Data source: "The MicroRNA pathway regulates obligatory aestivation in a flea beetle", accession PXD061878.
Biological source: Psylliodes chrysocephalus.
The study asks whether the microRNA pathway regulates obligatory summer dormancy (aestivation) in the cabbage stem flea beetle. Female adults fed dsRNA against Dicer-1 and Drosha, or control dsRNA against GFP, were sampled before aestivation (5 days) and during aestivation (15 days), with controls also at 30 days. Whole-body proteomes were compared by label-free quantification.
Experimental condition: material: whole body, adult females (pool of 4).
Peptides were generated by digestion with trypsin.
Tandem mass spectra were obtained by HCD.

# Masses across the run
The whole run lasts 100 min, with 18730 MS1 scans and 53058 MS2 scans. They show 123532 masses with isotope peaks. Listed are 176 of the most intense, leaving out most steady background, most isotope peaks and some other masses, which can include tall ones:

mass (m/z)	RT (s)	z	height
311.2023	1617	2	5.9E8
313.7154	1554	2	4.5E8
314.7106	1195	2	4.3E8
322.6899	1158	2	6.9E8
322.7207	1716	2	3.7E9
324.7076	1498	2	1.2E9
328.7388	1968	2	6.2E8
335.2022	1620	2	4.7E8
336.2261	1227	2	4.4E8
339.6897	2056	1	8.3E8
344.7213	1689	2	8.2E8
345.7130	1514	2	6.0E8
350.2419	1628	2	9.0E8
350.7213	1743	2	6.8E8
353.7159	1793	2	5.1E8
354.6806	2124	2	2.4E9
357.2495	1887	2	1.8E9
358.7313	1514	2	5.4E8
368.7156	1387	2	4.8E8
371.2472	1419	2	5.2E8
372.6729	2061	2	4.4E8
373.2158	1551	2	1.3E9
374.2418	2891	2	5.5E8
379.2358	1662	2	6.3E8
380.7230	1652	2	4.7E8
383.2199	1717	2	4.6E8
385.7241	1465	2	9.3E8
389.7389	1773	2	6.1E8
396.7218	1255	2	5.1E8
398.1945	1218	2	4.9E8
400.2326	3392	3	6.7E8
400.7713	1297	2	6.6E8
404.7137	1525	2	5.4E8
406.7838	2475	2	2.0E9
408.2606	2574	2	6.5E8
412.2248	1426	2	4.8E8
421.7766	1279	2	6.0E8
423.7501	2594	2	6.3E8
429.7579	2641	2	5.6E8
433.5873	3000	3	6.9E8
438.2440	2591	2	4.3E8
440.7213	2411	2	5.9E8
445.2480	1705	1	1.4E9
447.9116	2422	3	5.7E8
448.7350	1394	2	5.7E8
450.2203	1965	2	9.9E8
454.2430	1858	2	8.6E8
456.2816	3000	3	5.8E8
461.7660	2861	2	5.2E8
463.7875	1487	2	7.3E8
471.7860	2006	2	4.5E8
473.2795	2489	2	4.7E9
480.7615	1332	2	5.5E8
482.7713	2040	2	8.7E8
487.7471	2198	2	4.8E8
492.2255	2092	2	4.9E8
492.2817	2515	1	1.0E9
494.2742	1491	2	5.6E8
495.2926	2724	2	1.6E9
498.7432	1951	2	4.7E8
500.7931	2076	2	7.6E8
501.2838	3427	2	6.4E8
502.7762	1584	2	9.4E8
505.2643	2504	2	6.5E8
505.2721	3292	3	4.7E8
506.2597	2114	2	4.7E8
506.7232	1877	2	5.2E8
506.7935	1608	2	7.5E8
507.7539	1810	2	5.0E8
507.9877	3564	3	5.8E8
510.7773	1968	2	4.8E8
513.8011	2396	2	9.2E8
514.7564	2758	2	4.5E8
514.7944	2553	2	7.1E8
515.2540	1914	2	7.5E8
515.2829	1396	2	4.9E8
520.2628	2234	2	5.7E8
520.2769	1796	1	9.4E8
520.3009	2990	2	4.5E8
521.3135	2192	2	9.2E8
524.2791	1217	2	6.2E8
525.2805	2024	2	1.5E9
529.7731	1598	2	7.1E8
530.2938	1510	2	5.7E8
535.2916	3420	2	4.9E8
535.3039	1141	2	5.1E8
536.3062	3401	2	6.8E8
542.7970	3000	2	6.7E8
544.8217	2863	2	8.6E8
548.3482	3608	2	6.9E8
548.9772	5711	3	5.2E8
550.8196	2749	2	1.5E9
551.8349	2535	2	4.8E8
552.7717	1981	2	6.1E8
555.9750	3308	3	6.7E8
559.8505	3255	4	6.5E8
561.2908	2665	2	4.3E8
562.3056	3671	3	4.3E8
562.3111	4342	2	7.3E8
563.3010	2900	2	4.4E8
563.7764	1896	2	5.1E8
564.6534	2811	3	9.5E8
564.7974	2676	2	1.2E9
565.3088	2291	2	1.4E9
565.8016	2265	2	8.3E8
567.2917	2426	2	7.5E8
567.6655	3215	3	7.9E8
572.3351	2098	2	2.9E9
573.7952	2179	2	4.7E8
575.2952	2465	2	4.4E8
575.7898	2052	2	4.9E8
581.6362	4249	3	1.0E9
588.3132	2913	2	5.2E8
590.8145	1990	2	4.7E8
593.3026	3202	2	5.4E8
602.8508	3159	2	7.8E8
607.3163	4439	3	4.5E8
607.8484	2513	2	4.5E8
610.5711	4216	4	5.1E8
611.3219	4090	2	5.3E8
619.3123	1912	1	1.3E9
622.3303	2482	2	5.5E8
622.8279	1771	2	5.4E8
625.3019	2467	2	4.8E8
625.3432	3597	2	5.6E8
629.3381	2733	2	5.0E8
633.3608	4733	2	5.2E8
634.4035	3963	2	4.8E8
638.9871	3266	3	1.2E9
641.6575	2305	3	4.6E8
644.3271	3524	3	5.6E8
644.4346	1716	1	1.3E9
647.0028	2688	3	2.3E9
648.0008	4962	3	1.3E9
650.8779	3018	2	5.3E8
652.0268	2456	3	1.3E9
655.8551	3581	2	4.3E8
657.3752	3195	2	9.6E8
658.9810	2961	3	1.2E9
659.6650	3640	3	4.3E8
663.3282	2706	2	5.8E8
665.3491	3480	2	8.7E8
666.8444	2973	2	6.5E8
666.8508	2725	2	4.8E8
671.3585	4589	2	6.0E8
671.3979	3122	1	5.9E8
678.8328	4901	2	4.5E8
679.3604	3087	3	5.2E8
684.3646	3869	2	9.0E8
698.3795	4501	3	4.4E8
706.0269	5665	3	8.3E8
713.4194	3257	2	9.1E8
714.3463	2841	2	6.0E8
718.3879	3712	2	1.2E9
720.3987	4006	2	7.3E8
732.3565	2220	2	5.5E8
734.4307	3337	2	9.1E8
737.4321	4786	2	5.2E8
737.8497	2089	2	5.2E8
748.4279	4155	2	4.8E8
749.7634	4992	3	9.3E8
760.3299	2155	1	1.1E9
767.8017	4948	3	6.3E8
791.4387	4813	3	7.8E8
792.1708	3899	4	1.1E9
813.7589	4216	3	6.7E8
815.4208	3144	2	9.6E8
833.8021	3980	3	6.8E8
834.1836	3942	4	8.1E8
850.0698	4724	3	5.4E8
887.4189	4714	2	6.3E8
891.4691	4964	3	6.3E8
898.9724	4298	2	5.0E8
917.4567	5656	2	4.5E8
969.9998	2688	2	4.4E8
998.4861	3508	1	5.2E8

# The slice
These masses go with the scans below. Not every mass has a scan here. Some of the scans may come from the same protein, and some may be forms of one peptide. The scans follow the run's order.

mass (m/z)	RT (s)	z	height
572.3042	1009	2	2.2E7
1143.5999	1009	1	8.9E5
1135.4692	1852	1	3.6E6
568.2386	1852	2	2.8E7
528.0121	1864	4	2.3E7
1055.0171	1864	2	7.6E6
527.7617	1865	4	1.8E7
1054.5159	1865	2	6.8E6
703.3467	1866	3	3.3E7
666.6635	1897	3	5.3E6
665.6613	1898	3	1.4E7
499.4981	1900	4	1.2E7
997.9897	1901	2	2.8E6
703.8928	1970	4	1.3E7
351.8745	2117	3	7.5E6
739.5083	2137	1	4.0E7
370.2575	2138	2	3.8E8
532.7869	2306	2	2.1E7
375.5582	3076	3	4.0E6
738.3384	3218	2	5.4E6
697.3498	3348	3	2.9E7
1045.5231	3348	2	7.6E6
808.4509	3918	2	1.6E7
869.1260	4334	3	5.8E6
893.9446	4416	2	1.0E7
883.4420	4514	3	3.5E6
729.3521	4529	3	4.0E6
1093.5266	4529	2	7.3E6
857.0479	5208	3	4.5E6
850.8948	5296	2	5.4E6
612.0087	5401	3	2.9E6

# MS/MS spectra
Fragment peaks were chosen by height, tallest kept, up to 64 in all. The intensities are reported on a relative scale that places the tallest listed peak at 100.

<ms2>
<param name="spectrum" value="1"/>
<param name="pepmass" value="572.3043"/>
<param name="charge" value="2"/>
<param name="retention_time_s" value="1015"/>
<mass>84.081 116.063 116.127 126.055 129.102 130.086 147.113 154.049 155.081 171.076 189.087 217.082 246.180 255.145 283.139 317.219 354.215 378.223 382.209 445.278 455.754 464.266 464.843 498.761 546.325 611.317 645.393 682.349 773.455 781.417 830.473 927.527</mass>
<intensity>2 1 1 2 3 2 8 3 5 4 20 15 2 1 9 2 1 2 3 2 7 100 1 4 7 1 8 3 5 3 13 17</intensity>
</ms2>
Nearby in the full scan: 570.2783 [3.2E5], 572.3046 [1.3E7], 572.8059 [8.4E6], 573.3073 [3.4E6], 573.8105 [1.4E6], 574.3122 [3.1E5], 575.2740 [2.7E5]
Peak labels: immonium K-NH3 (84.081), y1-H2O (129.102), y1-NH3 (130.086), y1 (147.113), PG internal (155.081), a2 (189.087), b2 (217.082), y2 (246.180), PGQ internal (283.139), y3 (317.219), y7-H2O++ (378.223), PGQV internal (382.209), y4 (445.278), y9-NH3++ (455.754), y9++ (464.266), y5 (546.325), PGQVTQ internal (611.317), y6 (645.393), y7 (773.455), y8 (830.473), y9 (927.527)
ID: SEPGQVTQAVK (prob. 99%)

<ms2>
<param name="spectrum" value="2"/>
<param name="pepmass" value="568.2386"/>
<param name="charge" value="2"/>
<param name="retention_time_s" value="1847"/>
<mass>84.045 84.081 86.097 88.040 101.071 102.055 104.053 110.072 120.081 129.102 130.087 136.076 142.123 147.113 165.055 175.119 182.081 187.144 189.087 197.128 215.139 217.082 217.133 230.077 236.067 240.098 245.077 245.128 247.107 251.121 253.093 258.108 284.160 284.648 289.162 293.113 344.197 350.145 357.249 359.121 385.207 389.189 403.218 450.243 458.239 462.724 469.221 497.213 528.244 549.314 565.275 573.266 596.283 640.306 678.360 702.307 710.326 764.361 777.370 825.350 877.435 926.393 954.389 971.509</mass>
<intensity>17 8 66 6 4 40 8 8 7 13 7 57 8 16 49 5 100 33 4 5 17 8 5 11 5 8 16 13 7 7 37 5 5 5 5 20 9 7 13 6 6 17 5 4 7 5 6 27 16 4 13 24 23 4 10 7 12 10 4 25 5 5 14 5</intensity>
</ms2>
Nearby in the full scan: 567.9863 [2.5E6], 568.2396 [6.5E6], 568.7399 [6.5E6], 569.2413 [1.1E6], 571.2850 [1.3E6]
Peak labels: immonium E-H2O (84.045), a1 (88.040), immonium E (102.055), immonium H (110.072), immonium F (120.081), immonium Y (136.076), y1 (182.081), b2 (253.093), y2-H2O (293.113), PFV internal (344.197), b3 (350.145), NDE internal (359.121), PFVN internal (458.239), a4 (469.221), b4 (497.213), PFVND internal (573.266), b5 (596.283), PFVNDE internal (702.307), b6 (710.326), b7 (825.350), a8 (926.393), b8 (954.389)
ID: DHPFVNDEY (prob. 95%)
Probable second peptide in the scan: IHQAVQESMIFENR/3 at m/z 567.95, with y1 (175.119), y2 (289.162), b4 (450.243), b5 (549.314), y4 (565.275), y5 (678.360)

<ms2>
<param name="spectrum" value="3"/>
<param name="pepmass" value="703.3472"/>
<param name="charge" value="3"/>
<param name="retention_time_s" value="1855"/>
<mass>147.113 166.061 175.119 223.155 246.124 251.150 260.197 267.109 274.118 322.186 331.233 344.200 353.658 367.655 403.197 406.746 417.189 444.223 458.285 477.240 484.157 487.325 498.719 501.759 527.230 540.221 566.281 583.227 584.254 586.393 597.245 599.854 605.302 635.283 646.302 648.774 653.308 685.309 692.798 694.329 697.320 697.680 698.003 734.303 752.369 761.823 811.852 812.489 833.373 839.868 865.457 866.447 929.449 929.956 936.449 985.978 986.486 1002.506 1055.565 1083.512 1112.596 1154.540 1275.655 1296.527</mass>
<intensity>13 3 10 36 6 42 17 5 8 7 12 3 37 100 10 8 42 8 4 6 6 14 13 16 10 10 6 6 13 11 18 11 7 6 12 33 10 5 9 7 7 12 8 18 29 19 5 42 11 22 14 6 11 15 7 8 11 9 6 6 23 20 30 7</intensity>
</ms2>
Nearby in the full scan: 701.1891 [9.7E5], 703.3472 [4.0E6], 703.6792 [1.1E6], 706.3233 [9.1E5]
Peak labels: y1 (147.113), a2 (223.155), b2 (251.150), y2 (260.197), y3 (331.233), b6++ (367.655), y8++ (406.746), b7++ (417.189), DC(+57.02)AH internal (484.157), y5 (487.325), b8++ (498.719), b9++ (527.230), b10++ (584.254), y6 (586.393), b5 (597.245), b11++ (648.774), b6 (734.303), b13++ (761.823), y8 (812.489), b7 (833.373), b15++ (839.868), y17++ (929.449), y17++ isotope (929.956), y18++ (985.978), y18++ isotope (986.486), y10 (1055.565), y11 (1112.596), y12 (1275.655)
ID: HIDC(+57.02)AHVYGNEPEVGVALK (prob. 99%)

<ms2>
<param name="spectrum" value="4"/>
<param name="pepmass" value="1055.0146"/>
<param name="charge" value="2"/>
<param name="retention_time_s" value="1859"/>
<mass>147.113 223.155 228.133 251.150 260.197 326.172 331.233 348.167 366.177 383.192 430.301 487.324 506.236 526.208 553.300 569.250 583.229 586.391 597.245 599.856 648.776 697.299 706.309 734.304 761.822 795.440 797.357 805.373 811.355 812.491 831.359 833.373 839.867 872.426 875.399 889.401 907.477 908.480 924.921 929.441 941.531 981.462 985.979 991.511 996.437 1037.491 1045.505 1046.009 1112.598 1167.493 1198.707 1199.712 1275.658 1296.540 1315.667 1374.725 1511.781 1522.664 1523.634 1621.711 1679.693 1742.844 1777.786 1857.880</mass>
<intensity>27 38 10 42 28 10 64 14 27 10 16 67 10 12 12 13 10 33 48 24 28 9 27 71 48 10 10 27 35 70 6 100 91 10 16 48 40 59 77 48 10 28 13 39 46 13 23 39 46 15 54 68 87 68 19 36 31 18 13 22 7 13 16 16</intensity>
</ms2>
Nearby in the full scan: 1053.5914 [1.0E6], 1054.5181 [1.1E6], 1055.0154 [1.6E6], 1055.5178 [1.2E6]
Peak labels: y1 (147.113), a2 (223.155), GVA internal (228.133), b2 (251.150), y2 (260.197), PEV internal (326.172), y3 (331.233), b3-H2O (348.167), b3 (366.177), PEVG internal (383.192), y4 (430.301), y5 (487.324), b4 (526.208), PEVGVA internal (553.300), a5 (569.250), y6 (586.391), b5 (597.245), b11++ (648.776), b12++ (697.299), a6 (706.309), b6 (734.304), b13++ (761.822), a7 (805.373), b14++ (811.355), y8 (812.491), b15-NH3++ (831.359), b7 (833.373), b15++ (839.867), b16++ (889.401), b17++ (924.921), y17++ (929.441), y9 (941.531), b18++ (981.462), y18++ (985.979), b8 (996.437), precursor-H2O++ (1045.505), precursor-NH3++ (1046.009), y11 (1112.598), b10 (1167.493), y12 (1275.658), b11 (1296.540), y13 (1374.725), y14 (1511.781), b14 (1621.711), y16 (1742.844), b16 (1777.786), y17 (1857.880)
ID: HIDC(+57.02)AHVYGNEPEVGVALK via the M+1 peak (prob. 99%)

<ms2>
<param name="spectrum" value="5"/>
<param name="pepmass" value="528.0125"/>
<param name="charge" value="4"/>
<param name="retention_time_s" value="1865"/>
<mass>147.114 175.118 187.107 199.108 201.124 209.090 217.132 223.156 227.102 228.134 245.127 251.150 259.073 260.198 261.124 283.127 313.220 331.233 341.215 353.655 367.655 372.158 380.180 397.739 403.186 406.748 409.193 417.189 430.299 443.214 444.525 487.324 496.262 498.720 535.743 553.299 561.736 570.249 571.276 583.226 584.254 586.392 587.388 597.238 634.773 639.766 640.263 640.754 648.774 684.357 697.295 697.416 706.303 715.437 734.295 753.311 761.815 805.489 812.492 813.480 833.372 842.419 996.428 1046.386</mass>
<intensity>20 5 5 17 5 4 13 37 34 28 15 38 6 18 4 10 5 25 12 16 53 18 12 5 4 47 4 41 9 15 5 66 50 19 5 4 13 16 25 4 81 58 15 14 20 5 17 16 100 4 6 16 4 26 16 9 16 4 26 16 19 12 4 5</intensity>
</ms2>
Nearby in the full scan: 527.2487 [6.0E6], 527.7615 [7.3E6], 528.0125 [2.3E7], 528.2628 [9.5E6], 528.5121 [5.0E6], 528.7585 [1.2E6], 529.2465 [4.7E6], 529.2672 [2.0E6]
Peak labels: y1 (147.114), EP-CO internal (199.108), EP-H2O internal (209.090), a2 (223.156), EP internal (227.102), GVA internal (228.134), b2 (251.150), y2 (260.198), y3 (331.233), b6++ (367.655), y8-H2O++ (397.739), y8++ (406.748), b7++ (417.189), y4 (430.299), y5 (487.324), b8++ (498.720), PEVGVA internal (553.299), b10++ (584.254), y6 (586.392), b5 (597.238), b11-H2O++ (639.766), b11-NH3++ (640.263), b11++ (648.774), b12++ (697.295), y7-H2O (697.416), y7 (715.437), b6 (734.295), b13-NH3++ (753.311), b13++ (761.815), y8 (812.492), b7 (833.372), b8 (996.428)
ID: HIDC(+57.02)AHVYGNEPEVGVALK via the M+1 peak (prob. 99%)

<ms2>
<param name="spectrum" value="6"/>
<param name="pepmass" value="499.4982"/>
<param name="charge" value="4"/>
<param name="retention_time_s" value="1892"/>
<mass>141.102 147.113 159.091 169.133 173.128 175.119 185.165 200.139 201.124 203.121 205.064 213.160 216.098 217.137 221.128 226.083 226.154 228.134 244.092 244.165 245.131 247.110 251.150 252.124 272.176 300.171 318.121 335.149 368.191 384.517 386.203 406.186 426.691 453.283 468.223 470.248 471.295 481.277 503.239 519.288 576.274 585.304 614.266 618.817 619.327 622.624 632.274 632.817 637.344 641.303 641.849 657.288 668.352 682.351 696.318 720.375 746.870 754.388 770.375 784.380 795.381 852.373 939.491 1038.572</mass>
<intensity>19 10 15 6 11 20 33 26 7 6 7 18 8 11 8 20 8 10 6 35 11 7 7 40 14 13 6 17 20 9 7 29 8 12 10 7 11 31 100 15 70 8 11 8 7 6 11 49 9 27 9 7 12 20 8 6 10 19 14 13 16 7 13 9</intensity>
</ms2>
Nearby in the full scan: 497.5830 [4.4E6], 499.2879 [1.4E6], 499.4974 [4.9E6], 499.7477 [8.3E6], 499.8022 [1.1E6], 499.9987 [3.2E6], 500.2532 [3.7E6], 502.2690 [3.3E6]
Peak labels: immonium W (159.091), y1 (175.119), LV-CO internal (185.165), LV internal (213.160), NT internal (216.098), y4++ (252.124), a2 (272.176), b2 (300.171), y2-NH3 (318.121), y2 (335.149), b9+++ (384.517), y3 (406.186), y4 (503.239), b9++ (576.274), y5-H2O (614.266), b10++ (632.817), b11++ (682.351), b12++ (746.870)
ID: LWNTMHRPDLVEPAC(+57.02)R (prob. 99%)

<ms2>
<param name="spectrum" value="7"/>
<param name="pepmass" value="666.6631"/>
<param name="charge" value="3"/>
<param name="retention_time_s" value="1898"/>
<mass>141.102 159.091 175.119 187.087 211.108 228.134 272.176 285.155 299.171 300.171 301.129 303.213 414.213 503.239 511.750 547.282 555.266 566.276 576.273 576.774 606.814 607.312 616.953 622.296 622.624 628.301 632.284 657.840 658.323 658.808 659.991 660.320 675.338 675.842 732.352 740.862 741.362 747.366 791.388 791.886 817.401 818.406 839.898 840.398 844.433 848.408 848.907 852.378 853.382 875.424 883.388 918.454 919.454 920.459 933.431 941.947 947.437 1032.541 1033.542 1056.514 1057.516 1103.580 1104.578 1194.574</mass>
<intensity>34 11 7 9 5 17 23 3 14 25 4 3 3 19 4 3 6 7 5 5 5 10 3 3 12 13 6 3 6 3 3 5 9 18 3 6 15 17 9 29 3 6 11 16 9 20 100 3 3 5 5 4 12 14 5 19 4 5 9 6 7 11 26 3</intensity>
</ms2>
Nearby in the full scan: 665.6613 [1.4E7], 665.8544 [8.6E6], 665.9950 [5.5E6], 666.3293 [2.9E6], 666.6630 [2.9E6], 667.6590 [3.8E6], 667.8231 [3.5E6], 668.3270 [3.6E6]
Peak labels: immonium W (159.091), y1 (175.119), a2 (272.176), b2 (300.171), b3 (414.213), y4 (503.239), b9++ (576.273), b9++ isotope (576.774), y10++ (606.814), y10++ isotope (607.312), y5 (632.284), precursor-NH3+++ (659.991), precursor-NH3+++ isotope (660.320), y11++ (675.338), y11++ isotope (675.842), y12-NH3++ (732.352), y12++ (740.862), y12++ isotope (741.362), y13++ (791.388), y13++ isotope (791.886), y14-NH3++ (839.898), y14-NH3++ isotope (840.398), y7 (844.433), y14++ (848.408), y14++ isotope (848.907), y9 (1056.514), y9 isotope (1057.516)
ID: LWNTMHRPDLVEPAC(+57.02)R via the M+3 peak (prob. 95%)

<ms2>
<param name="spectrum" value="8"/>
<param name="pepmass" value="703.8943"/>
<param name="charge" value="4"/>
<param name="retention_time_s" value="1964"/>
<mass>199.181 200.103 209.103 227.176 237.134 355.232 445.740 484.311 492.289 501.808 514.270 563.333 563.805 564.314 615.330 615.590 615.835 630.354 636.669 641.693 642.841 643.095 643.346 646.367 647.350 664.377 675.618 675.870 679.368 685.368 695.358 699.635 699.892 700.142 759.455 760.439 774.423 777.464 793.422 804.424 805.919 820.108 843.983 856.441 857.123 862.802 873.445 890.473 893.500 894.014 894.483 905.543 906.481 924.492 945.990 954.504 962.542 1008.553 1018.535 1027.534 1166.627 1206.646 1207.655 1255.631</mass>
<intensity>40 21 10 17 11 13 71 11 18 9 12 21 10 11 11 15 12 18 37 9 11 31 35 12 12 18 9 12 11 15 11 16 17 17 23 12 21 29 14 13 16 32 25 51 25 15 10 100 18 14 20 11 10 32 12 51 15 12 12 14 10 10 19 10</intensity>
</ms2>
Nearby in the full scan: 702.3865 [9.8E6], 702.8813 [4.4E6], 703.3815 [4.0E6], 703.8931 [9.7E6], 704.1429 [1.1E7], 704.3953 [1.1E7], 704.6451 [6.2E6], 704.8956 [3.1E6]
Peak labels: a2 (199.181), HA internal (209.103), b2 (227.176), VH internal (237.134), b3 (355.232), y7++ (445.740), b4 (492.289), b9++ (501.808), y8++ (514.270), b5 (563.333), y9++ (563.805), y5 (630.354), y16+++ (636.669), b17+++ (641.693), b6-H2O (646.367), b6-NH3 (647.350), b6 (664.377), y23++++ (675.618), y11-H2O++ (675.870), y17+++ (679.368), precursor-NH3++++ (699.635), precursor-NH3++++ isotope (699.892), precursor-NH3++++ 2nd isotope (700.142), b7-H2O (759.455), b7-NH3 (760.439), y20+++ (774.423), b7 (777.464), y6 (793.422), y13++ (805.919), y21+++ (820.108), b15++ (843.983), y14++ (856.441), y22+++ (862.802), y7-NH3 (873.445), y7 (890.473), b16++ (893.500), b8 (905.543), y16-NH3++ (945.990), y16++ (954.504), y17++ (1018.535), y8 (1027.534), y10 (1255.631)
ID: LLQHATIKPVTNQIEVHPYLNQQK (prob. 99%)

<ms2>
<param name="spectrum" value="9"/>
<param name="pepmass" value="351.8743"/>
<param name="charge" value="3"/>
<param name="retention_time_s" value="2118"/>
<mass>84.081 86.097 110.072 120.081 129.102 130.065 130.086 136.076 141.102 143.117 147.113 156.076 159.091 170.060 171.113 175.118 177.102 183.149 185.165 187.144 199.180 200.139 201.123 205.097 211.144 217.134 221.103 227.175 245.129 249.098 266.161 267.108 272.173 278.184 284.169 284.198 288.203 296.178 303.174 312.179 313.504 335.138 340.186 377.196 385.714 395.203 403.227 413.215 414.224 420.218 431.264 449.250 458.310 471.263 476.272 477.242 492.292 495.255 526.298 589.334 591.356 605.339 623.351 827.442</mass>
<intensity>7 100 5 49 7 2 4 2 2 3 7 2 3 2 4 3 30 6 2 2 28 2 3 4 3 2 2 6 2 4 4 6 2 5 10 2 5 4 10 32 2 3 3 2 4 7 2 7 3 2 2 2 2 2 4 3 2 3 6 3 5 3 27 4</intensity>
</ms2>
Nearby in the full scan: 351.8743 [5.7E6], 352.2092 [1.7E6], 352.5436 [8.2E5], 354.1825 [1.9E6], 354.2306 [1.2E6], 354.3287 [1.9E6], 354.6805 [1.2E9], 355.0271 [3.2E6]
Peak labels: immonium K-NH3 (84.081), immonium L/I (86.097), immonium H (110.072), immonium F (120.081), y1-H2O (129.102), y1-NH3 (130.086), LG-CO internal (143.117), y1 (147.113), LG internal (171.113), GF-CO internal (177.102), PI-CO internal (183.149), a2 (199.180), GF internal (205.097), PI internal (211.144), FP-CO internal (217.134), b2 (227.175), FP internal (245.129), EH-H2O internal (249.098), y2-H2O (266.161), EH internal (267.108), y2 (284.169), b3 (284.198), y5-H2O++ (303.174), y5++ (312.179), PIE internal (340.186), y6-NH3++ (377.196), y6++ (385.714), y3-H2O (395.203), y3 (413.215), y7++ (414.224), b4 (431.264), PIEH internal (477.242), y4 (526.298), y5-H2O (605.339), y5 (623.351), y7 (827.442)
ID: LLGFPIEHK (prob. 99%)

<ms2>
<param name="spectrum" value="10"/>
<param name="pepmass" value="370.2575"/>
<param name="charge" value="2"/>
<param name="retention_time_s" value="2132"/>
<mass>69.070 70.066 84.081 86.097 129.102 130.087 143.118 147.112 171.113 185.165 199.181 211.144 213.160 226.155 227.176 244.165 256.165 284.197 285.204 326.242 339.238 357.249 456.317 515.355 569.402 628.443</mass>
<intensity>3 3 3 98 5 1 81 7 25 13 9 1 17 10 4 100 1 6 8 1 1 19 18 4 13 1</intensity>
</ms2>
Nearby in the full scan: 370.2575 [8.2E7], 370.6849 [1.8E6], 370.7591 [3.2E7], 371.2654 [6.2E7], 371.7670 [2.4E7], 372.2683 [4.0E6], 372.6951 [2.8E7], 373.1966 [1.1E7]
Peak labels: immonium P (70.066), immonium K-NH3 (84.081), immonium L/I (86.097), y1-H2O (129.102), y1-NH3 (130.087), a2 (143.118), y1 (147.112), b2 (171.113), IV-CO internal (185.165), LI-CO internal (199.181), IP internal (211.144), IV internal (213.160), y2-H2O (226.155), LI internal (227.176), y2 (244.165), b3 (284.197), y5++ (285.204), LIV internal (326.242), y3-H2O (339.238), y3 (357.249), y4 (456.317), y5 (569.402)
ID: GLIVIPK (prob. 98%)

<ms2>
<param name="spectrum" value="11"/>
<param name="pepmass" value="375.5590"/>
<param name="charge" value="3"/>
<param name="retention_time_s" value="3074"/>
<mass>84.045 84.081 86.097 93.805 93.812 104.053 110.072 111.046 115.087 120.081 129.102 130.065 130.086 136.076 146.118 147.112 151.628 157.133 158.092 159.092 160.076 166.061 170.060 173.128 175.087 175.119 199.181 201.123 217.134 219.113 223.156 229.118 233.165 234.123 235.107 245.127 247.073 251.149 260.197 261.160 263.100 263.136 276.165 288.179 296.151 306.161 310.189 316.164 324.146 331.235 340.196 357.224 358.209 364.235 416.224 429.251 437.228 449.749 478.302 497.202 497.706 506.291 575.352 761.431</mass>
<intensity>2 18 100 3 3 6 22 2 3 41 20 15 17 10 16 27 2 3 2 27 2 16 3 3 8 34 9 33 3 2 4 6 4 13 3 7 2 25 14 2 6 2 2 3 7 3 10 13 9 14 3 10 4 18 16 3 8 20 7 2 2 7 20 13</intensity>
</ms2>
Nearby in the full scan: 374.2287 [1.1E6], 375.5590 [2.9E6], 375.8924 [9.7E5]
Peak labels: immonium K-NH3 (84.081), immonium L/I (86.097), immonium H (110.072), immonium F (120.081), y1-H2O (129.102), y1-NH3 (130.086), y1 (147.112), immonium W (159.092), a2 (199.181), PF-CO internal (217.134), FA internal (219.113), IH-CO internal (223.156), PF internal (245.127), IH internal (251.149), y2 (260.197), y5++ (288.179), HW-CO internal (296.151), PFA internal (316.164), HW internal (324.146), y3 (331.235), b3 (364.235), PFAL internal (429.251), IHW internal (437.228), y7++ (449.749), y4 (478.302), y8++ (506.291), y5 (575.352), y6 (761.431)
ID: LIHWPFALK (prob. 99%)

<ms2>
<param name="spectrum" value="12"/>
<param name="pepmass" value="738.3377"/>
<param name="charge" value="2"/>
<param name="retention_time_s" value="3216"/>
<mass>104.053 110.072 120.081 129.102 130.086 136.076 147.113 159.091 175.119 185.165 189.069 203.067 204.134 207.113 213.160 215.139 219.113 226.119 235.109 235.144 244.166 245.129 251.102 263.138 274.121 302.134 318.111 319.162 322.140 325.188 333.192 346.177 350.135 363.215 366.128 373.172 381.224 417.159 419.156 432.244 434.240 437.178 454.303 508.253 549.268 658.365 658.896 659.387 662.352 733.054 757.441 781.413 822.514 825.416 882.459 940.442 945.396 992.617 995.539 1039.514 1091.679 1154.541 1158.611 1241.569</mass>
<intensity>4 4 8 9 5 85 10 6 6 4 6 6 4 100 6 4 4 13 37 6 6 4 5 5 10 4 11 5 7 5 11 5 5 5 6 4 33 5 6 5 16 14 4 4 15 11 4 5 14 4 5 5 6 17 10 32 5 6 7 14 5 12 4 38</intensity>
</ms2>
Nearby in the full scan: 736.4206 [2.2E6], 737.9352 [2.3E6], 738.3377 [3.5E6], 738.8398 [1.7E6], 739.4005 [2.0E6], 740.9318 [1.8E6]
Peak labels: y1-H2O (129.102), y1-NH3 (130.086), immonium Y (136.076), y1 (147.113), immonium W (159.091), SD internal (203.067), a2 (207.113), b2 (235.109), YS internal (251.102), SDV internal (302.134), b3 (322.140), y2 (333.192), YSD internal (366.128), SDVD internal (417.159), b4-H2O (419.156), y3 (434.240), y4 (549.268), y5 (662.352), y6 (825.416), y7 (940.442), y8 (1039.514), y9 (1154.541), y10 (1241.569)
ID: AYSDVDYLDTWK (prob. 99%)

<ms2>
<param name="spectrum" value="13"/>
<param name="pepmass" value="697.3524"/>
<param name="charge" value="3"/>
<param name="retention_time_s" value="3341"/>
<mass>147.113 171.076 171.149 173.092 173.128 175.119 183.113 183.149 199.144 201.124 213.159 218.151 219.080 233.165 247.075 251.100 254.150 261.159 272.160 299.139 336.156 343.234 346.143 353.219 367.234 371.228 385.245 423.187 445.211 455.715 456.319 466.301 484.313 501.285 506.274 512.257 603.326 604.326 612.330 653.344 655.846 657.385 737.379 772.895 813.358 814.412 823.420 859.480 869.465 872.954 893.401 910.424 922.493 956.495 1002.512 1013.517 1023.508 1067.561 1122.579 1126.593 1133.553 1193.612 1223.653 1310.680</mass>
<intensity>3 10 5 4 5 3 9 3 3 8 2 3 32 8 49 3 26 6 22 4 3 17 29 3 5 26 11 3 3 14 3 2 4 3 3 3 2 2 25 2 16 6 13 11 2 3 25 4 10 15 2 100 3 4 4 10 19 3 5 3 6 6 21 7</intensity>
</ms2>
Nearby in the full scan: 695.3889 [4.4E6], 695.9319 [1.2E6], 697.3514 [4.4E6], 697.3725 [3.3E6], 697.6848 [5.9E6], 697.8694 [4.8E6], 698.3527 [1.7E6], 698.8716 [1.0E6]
Peak labels: -
ID: none found
Seems to contain ions of: VTAVIPC(+57.02)FPYAR/2 at m/z 697.37, with y1 (175.119), b2 (201.124), b3 (272.160), b4 (371.228), b5 (484.313), y4 (506.274), y5 (653.344), y7 (910.424), y8 (1023.508), y9 (1122.579), y10 (1193.612)

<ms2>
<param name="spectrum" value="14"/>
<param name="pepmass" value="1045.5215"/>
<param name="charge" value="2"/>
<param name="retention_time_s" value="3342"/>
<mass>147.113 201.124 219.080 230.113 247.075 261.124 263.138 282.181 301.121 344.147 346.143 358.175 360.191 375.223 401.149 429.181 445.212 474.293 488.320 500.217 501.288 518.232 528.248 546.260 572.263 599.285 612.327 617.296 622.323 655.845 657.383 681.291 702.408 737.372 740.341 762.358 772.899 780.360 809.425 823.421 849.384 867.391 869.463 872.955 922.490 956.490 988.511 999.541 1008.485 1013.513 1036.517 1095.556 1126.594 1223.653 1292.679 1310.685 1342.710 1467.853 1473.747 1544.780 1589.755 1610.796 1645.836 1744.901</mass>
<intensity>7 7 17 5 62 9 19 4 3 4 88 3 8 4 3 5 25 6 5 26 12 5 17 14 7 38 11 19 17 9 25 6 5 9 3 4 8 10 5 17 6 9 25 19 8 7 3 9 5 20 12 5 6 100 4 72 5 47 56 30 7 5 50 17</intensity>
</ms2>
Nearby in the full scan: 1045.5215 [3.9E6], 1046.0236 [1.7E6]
Peak labels: y1 (147.113), y2-NH3 (201.124), a2 (219.080), b2 (247.075), b3 (346.143), b4 (445.212), b5-H2O (528.248), b5 (546.260), b6-H2O (599.285), y11++ (612.327), b6 (617.296), y12++ (655.845), y5 (657.383), y13++ (737.372), y14++ (772.899), b7 (780.360), y15++ (823.421), b8-H2O (849.384), b8 (867.391), y7 (869.463), y16++ (872.955), y17++ (922.490), y8 (956.490), y9 (1013.513), precursor-H2O++ (1036.517), y10 (1126.594), y11 (1223.653), y12-H2O (1292.679), y12 (1310.685), y13 (1473.747), y14 (1544.780), b15 (1589.755), y15 (1645.836), y16 (1744.901)
ID: DMVVTAYSPLGSPDRPWAK (prob. 99%)

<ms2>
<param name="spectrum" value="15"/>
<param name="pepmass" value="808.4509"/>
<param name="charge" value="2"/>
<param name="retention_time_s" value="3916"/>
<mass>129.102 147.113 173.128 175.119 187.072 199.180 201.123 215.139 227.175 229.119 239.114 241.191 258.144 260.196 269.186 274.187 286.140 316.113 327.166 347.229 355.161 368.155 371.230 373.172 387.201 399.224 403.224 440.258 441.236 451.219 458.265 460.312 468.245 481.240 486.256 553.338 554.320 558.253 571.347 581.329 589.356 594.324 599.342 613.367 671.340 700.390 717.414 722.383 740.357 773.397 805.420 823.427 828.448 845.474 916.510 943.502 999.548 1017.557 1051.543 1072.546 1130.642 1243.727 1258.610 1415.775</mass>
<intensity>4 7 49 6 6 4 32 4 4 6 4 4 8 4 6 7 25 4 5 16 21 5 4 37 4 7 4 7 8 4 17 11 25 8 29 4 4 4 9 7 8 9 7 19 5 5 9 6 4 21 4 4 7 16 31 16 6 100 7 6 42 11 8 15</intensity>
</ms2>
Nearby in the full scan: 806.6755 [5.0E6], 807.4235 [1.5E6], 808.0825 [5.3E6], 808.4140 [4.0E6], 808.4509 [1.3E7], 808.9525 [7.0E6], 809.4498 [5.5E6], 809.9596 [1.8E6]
Peak labels: y1 (175.119), LI-CO internal (199.180), DL-CO internal (201.123), LI internal (227.175), DL internal (229.119), b2 (258.144), b3-H2O (355.161), b3 (373.172), a4 (458.265), b4-H2O (468.245), b4 (486.256), a5 (571.347), b5-H2O (581.329), b5 (599.342), y10-H2O++ (613.367), y8-H2O (999.548), y8 (1017.557), y9 (1130.642), y10 (1243.727)
ID: KEDLIEQILKAC(+57.02)R (prob. 40%)

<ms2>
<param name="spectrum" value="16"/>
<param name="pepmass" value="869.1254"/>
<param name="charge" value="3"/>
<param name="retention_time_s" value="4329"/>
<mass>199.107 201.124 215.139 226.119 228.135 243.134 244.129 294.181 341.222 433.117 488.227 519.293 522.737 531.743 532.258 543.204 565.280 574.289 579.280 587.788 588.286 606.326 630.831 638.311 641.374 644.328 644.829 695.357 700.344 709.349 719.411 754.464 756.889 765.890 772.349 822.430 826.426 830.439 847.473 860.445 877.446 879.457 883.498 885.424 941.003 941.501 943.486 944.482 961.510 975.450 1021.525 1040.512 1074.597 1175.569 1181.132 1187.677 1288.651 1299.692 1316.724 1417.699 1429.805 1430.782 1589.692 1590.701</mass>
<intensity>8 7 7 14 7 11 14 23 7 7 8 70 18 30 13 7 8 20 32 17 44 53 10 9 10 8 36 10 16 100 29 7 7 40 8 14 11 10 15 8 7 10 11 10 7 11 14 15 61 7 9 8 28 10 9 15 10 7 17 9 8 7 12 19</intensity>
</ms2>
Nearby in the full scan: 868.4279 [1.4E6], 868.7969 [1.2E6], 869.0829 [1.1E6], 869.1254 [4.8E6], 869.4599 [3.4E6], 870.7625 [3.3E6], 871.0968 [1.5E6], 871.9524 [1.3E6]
Peak labels: TP internal (199.107), SL internal (201.124), IE-CO internal (215.139), b3-H2O (226.119), LN internal (228.135), IE internal (243.134), b3 (244.129), y2 (294.181), LLN internal (341.222), b9++ (488.227), y4 (519.293), b10-H2O++ (522.737), b10++ (531.743), b6 (565.280), b11-H2O++ (579.280), b11++ (588.286), y5 (606.326), b12++ (644.829), b13-H2O++ (700.344), b13++ (709.349), y6 (719.411), b14-H2O++ (756.889), b14++ (765.890), b15++ (822.430), y7-NH3 (830.439), y7 (847.473), b16++ (879.457), b17++ (943.486), y8-NH3 (944.482), y8 (961.510), b9 (975.450), y9 (1074.597), b11 (1175.569), y20++ (1181.132), y10 (1187.677), b12 (1288.651), y11-NH3 (1299.692), y11 (1316.724), b13 (1417.699), y12 (1429.805)
ID: AATPSHLC(+57.02)HSLIELLNQISPQFK via the M+1 peak (prob. 99%)

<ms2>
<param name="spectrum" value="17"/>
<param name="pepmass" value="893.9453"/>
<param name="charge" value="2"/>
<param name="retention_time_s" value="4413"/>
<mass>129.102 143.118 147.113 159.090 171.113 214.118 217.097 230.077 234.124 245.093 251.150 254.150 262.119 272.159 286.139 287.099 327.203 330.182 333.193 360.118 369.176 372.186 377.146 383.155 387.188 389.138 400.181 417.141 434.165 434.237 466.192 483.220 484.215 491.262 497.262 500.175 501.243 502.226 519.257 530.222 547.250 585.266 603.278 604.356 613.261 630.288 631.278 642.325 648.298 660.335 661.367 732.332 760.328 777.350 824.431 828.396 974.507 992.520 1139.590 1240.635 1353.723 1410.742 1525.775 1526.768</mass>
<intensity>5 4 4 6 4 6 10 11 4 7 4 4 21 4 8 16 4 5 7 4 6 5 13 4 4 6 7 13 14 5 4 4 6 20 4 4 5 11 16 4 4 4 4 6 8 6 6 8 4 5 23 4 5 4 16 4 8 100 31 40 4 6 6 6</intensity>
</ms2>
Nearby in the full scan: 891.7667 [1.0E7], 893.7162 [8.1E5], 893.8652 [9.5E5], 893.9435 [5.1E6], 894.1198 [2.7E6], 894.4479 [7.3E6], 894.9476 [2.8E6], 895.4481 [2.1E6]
Peak labels: y1-H2O (129.102), GL-CO internal (143.118), y1 (147.113), immonium W (159.090), GL internal (171.113), NN(+0.98) internal (230.077), a2 (234.124), b2-NH3 (245.093), GLT-H2O internal (254.150), b2 (262.119), GLT internal (272.159), N(+0.98)GL internal (286.139), NN(+0.98)G internal (287.099), y2 (333.193), b3-NH3 (360.118), b3 (377.146), N(+0.98)GLT internal (387.188), NN(+0.98)GL internal (400.181), b4-NH3 (417.141), b4 (434.165), y3 (434.237), y4 (491.262), a5 (519.257), b5-NH3 (530.222), b5 (547.250), b6-H2O (630.288), b6-NH3 (631.278), b6 (648.298), y6 (661.367), b7-H2O (777.350), y7 (824.431), y9-H2O (974.507), y9 (992.520), y10 (1139.590), y11 (1240.635), y12 (1353.723), y13 (1410.742), y14 (1525.775), y14 isotope (1526.768)
ID: FNN(+0.98)GLTFPAYGLGTWK (prob. 99%)

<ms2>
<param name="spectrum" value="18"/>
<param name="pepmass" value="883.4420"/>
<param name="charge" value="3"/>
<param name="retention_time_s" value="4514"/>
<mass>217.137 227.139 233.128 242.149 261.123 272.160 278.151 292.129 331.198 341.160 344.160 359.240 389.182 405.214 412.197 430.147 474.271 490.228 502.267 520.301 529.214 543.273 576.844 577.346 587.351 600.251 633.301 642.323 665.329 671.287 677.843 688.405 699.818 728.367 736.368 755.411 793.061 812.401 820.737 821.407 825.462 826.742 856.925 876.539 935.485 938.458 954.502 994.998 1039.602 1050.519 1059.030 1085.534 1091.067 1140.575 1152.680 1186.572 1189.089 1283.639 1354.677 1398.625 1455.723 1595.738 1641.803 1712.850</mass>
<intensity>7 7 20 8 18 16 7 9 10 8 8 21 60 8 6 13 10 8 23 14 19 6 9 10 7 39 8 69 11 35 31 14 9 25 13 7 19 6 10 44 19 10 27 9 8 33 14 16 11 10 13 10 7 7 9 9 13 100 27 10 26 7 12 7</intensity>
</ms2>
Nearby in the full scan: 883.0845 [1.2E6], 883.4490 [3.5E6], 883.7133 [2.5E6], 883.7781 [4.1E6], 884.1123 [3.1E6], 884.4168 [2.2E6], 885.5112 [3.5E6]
Peak labels: PY-CO internal (233.128), QL internal (242.149), PY internal (261.123), b3 (272.160), YQ internal (292.129), y3 (359.240), PYQ internal (389.182), YQL internal (405.214), y4 (474.271), TPYQ internal (490.228), PYQL internal (502.267), y9++ (543.273), y5 (587.351), y11++ (642.323), PYQLY internal (665.329), y12++ (677.843), y6 (688.405), y13++ (728.367), PYQLYA internal (736.368), b7-H2O (755.411), y20+++ (793.061), y14-H2O++ (812.401), y14++ (821.407), y7 (825.462), y21+++ (826.742), y15++ (856.925), y16++ (938.458), y8 (954.502), y17++ (994.998), y18-NH3++ (1050.519), y18++ (1059.030), y9 (1085.534), y20++ (1189.089), y11 (1283.639), y12 (1354.677), y13 (1455.723), y14 (1641.803), y15 (1712.850)
ID: VATPYQLYAWTAPTMEHTLDAIR (prob. 99%)

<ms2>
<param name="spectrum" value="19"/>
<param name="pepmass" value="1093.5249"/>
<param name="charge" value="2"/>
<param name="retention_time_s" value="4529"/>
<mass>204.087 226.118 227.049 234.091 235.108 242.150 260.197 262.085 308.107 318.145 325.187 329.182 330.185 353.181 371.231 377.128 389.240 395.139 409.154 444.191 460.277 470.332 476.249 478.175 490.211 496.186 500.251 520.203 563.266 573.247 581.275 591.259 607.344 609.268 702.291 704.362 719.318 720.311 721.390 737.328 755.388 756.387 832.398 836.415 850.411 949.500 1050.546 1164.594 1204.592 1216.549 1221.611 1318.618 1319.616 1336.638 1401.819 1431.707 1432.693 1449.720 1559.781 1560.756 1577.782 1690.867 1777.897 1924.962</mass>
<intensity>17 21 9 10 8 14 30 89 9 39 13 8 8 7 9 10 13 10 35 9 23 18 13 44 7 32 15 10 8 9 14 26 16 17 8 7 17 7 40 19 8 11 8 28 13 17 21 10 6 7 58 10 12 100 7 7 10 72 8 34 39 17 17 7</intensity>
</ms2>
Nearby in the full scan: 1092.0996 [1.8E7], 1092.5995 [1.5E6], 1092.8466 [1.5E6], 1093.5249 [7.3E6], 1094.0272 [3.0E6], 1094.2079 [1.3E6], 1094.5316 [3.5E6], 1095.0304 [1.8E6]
Peak labels: a2 (234.091), FS internal (235.108), LQ internal (242.150), y2 (260.197), b2 (262.085), C(+57.02)F internal (308.107), SLQ internal (329.182), y3-H2O (371.231), C(+57.02)FS-H2O internal (377.128), y3 (389.240), C(+57.02)FS internal (395.139), b3 (409.154), y4 (460.277), FSLQ internal (476.249), b4-H2O (478.175), b4 (496.186), a5 (581.275), b5-H2O (591.259), y5 (607.344), b5 (609.268), y6-NH3 (704.362), b6-H2O (719.318), y6 (721.390), b6 (737.328), b7-H2O (832.398), y7 (836.415), b7 (850.411), y8 (949.500), y9 (1050.546), y10 (1164.594), y11-NH3 (1204.592), y11 (1221.611), y12-H2O (1318.618), y12-NH3 (1319.616), y12 (1336.638), y13-H2O (1431.707), y13-NH3 (1432.693), y13 (1449.720), y14-H2O (1559.781), y14-NH3 (1560.756), y14 (1577.782), y15 (1690.867), y16 (1777.897), y17 (1924.962)
ID: TC(+57.02)FSLQIDGNTLDNFAELK (prob. 99%)

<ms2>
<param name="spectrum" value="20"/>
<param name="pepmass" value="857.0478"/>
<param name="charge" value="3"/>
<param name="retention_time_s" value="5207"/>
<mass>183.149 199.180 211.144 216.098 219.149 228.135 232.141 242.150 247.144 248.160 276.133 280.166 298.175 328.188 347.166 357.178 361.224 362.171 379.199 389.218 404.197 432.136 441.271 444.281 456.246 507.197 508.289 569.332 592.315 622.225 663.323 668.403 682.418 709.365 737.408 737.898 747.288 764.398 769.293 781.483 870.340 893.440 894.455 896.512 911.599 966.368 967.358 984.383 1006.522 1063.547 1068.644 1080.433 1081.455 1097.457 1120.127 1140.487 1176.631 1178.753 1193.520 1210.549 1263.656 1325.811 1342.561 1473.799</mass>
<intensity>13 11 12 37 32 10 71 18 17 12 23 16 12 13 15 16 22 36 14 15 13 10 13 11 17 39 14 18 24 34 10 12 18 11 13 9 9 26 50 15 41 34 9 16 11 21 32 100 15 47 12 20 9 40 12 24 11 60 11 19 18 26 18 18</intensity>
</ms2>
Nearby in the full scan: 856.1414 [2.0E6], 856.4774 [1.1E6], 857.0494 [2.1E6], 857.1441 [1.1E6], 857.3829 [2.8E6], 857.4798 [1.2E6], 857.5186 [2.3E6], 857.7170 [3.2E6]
Peak labels: NT internal (216.098), a2 (219.149), LN internal (228.135), y2 (232.141), b2 (247.144), y3 (347.166), b3 (362.171), SNDD internal (432.136), y4 (507.197), y5 (622.225), y6 (769.293), y7 (870.340), y8-H2O (966.368), y8-NH3 (967.358), y8 (984.383), y9-NH3 (1080.433), y9 (1097.457), b10 (1140.487), y10-NH3 (1193.520), y10 (1210.549)
ID: VFDFSLSNDDM(+15.99)ALLNTFDC(+57.02)N(+0.98)GR via the M+1 peak (prob. 35%)

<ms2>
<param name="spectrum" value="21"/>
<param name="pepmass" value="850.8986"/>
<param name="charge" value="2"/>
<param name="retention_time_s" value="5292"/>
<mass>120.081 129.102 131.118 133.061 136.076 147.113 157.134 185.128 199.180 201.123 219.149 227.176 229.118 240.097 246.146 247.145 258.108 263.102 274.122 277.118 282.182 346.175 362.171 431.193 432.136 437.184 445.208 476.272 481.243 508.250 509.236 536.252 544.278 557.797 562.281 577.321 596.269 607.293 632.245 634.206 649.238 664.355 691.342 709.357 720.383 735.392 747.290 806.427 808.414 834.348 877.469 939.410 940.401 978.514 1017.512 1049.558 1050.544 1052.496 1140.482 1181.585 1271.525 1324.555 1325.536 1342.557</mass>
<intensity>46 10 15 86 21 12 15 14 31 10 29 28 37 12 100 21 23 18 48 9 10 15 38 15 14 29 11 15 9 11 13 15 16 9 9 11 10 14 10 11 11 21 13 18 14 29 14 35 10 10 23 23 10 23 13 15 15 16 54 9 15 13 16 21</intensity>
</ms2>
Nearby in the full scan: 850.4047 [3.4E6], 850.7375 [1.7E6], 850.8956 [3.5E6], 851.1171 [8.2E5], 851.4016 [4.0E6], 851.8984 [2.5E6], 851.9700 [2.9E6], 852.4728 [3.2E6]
Peak labels: immonium F (120.081), y1 (133.061), AL-CO internal (157.134), AL internal (185.128), LL-CO internal (199.180), SL internal (201.123), a2 (219.149), LL internal (227.176), y2-NH3 (229.118), y2 (246.146), b2 (247.145), FD internal (263.102), b3 (362.171), DMAL internal (431.193), SNDD internal (432.136), a4 (481.243), b4 (509.236), y5-NH3 (544.278), b5 (596.269), b6-H2O (691.342), b6 (709.357), b10 (1140.482), b11 (1271.525), b12-H2O (1324.555), b12-NH3 (1325.536), b12 (1342.557)
ID: VFDFSLSNDDMALLN (prob. 99%)

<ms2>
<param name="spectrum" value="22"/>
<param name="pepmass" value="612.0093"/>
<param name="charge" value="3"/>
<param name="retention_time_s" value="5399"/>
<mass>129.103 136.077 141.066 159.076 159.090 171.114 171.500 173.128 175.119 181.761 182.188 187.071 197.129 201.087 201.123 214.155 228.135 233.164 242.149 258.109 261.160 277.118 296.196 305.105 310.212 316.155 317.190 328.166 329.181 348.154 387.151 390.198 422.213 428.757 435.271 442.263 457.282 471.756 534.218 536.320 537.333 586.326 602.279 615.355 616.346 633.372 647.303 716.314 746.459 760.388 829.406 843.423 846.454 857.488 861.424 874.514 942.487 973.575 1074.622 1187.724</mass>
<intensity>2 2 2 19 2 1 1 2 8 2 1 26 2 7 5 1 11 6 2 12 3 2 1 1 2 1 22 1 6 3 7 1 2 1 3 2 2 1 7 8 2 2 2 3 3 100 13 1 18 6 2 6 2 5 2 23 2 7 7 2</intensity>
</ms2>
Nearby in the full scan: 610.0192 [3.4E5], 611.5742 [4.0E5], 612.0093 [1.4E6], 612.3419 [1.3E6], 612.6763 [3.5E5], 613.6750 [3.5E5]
Peak labels: a2 (159.076), TV-CO internal (173.128), y1 (175.119), b2 (187.071), AE internal (201.087), TV internal (201.123), QI-CO internal (214.155), VQ internal (228.135), FL-CO internal (233.164), QI internal (242.149), b3 (258.109), FL internal (261.160), EF internal (277.118), y5++ (317.190), TVQ internal (329.181), AEF internal (348.154), b4 (387.151), y7-H2O++ (428.757), y3 (435.271), LTVQ internal (442.263), b5 (534.218), y4 (536.320), y5-H2O (615.355), y5-NH3 (616.346), y5 (633.372), b6 (647.303), y6 (746.459), b7 (760.388), b8-H2O (843.423), y7-NH3 (857.488), y7 (874.514), b9-H2O (942.487), y8 (973.575), y9 (1074.622), y10 (1187.724)
ID: DAAEFLLTVQIPTFIR (prob. 99%)

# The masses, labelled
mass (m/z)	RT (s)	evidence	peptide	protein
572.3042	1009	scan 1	SEPGQVTQAVK	NADP-dependent oxidoreductase domain-containing protein (A0A9P0CJZ4)
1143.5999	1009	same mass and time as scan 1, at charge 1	SEPGQVTQAVK	NADP-dependent oxidoreductase domain-containing protein (A0A9P0CJZ4)
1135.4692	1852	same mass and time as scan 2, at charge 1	DHPFVNDEY	NADP-dependent oxidoreductase domain-containing protein (A0A9P0CJZ4)
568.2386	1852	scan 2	DHPFVNDEY	NADP-dependent oxidoreductase domain-containing protein (A0A9P0CJZ4)
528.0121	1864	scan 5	HIDC(+57.02)AHVYGNEPEVGVALK via the M+1 peak	NADP-dependent oxidoreductase domain-containing protein (A0A9P0CJZ4)
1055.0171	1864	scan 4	HIDC(+57.02)AHVYGNEPEVGVALK via the M+1 peak	NADP-dependent oxidoreductase domain-containing protein (A0A9P0CJZ4)
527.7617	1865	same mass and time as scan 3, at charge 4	HIDC(+57.02)AHVYGNEPEVGVALK	NADP-dependent oxidoreductase domain-containing protein (A0A9P0CJZ4)
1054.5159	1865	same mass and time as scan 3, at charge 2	HIDC(+57.02)AHVYGNEPEVGVALK	NADP-dependent oxidoreductase domain-containing protein (A0A9P0CJZ4)
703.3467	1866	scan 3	HIDC(+57.02)AHVYGNEPEVGVALK	NADP-dependent oxidoreductase domain-containing protein (A0A9P0CJZ4)
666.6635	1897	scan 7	LWNTMHRPDLVEPAC(+57.02)R via the M+3 peak	NADP-dependent oxidoreductase domain-containing protein (A0A9P0CJZ4)
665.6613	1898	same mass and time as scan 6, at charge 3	LWNTMHRPDLVEPAC(+57.02)R	NADP-dependent oxidoreductase domain-containing protein (A0A9P0CJZ4)
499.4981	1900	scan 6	LWNTMHRPDLVEPAC(+57.02)R	NADP-dependent oxidoreductase domain-containing protein (A0A9P0CJZ4)
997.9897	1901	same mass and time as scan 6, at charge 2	LWNTMHRPDLVEPAC(+57.02)R	NADP-dependent oxidoreductase domain-containing protein (A0A9P0CJZ4)
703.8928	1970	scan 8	LLQHATIKPVTNQIEVHPYLNQQK	NADP-dependent oxidoreductase domain-containing protein (A0A9P0CJZ4)
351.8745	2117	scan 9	LLGFPIEHK	Clu domain-containing protein (A0A9P0CC40)
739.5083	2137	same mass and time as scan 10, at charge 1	GLIVIPK	NADP-dependent oxidoreductase domain-containing protein (A0A9P0CJZ4)
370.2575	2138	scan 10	GLIVIPK	NADP-dependent oxidoreductase domain-containing protein (A0A9P0CJZ4)
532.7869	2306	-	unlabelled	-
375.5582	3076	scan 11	LIHWPFALK	NADP-dependent oxidoreductase domain-containing protein (A0A9P0CJZ4)
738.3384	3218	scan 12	AYSDVDYLDTWK	NADP-dependent oxidoreductase domain-containing protein (A0A9P0CJZ4)
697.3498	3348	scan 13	unlabelled	-
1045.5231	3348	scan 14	DMVVTAYSPLGSPDRPWAK	NADP-dependent oxidoreductase domain-containing protein (A0A9P0CJZ4)
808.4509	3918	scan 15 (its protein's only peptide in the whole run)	KEDLIEQILKAC(+57.02)R (only a guess)	Fanconi-associated nuclease (A0A9P0D5Z3), if the peptide is right (rests on one peptide)
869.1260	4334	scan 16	AATPSHLC(+57.02)HSLIELLNQISPQFK via the M+1 peak	Clu domain-containing protein (A0A9P0CC40)
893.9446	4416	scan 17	FNN(+0.98)GLTFPAYGLGTWK	NADP-dependent oxidoreductase domain-containing protein (A0A9P0CJZ4)
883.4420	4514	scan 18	VATPYQLYAWTAPTMEHTLDAIR	Clu domain-containing protein (A0A9P0CC40)
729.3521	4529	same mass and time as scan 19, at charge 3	TC(+57.02)FSLQIDGNTLDNFAELK	Clu domain-containing protein (A0A9P0CC40)
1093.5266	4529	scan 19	TC(+57.02)FSLQIDGNTLDNFAELK	Clu domain-containing protein (A0A9P0CC40)
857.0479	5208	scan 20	VFDFSLSNDDM(+15.99)ALLNTFDC(+57.02)N(+0.98)GR via the M+1 peak (only a guess)	NADP-dependent oxidoreductase domain-containing protein (A0A9P0CJZ4), if the peptide is right
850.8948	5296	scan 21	VFDFSLSNDDMALLN	NADP-dependent oxidoreductase domain-containing protein (A0A9P0CJZ4)
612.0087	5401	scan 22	DAAEFLLTVQIPTFIR	Clu domain-containing protein (A0A9P0CC40)

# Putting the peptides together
- Scans 1, 2, 3, 4, 5, 6, 7, 8, 10, 11, 12, 14, 17 and 21: 11 peptides of NADP-dependent oxidoreductase domain-containing protein (PSYICH_LOCUS6027, A0A9P0CJZ4). These scans cover residues 9-35, 44-62, 81-96, 111-119, 134-145, 172-195, 204-222, 257-263, 276-290 and 309-317 of its 317 residues. Scan 20 may belong here too.
- Scans 9, 16, 18, 19 and 22: 5 peptides of Clu domain-containing protein (PSYICH_LOCUS353, A0A9P0CC40). These scans cover residues 114-132, 295-317, 336-358, 613-621 and 780-795 of its 897 residues.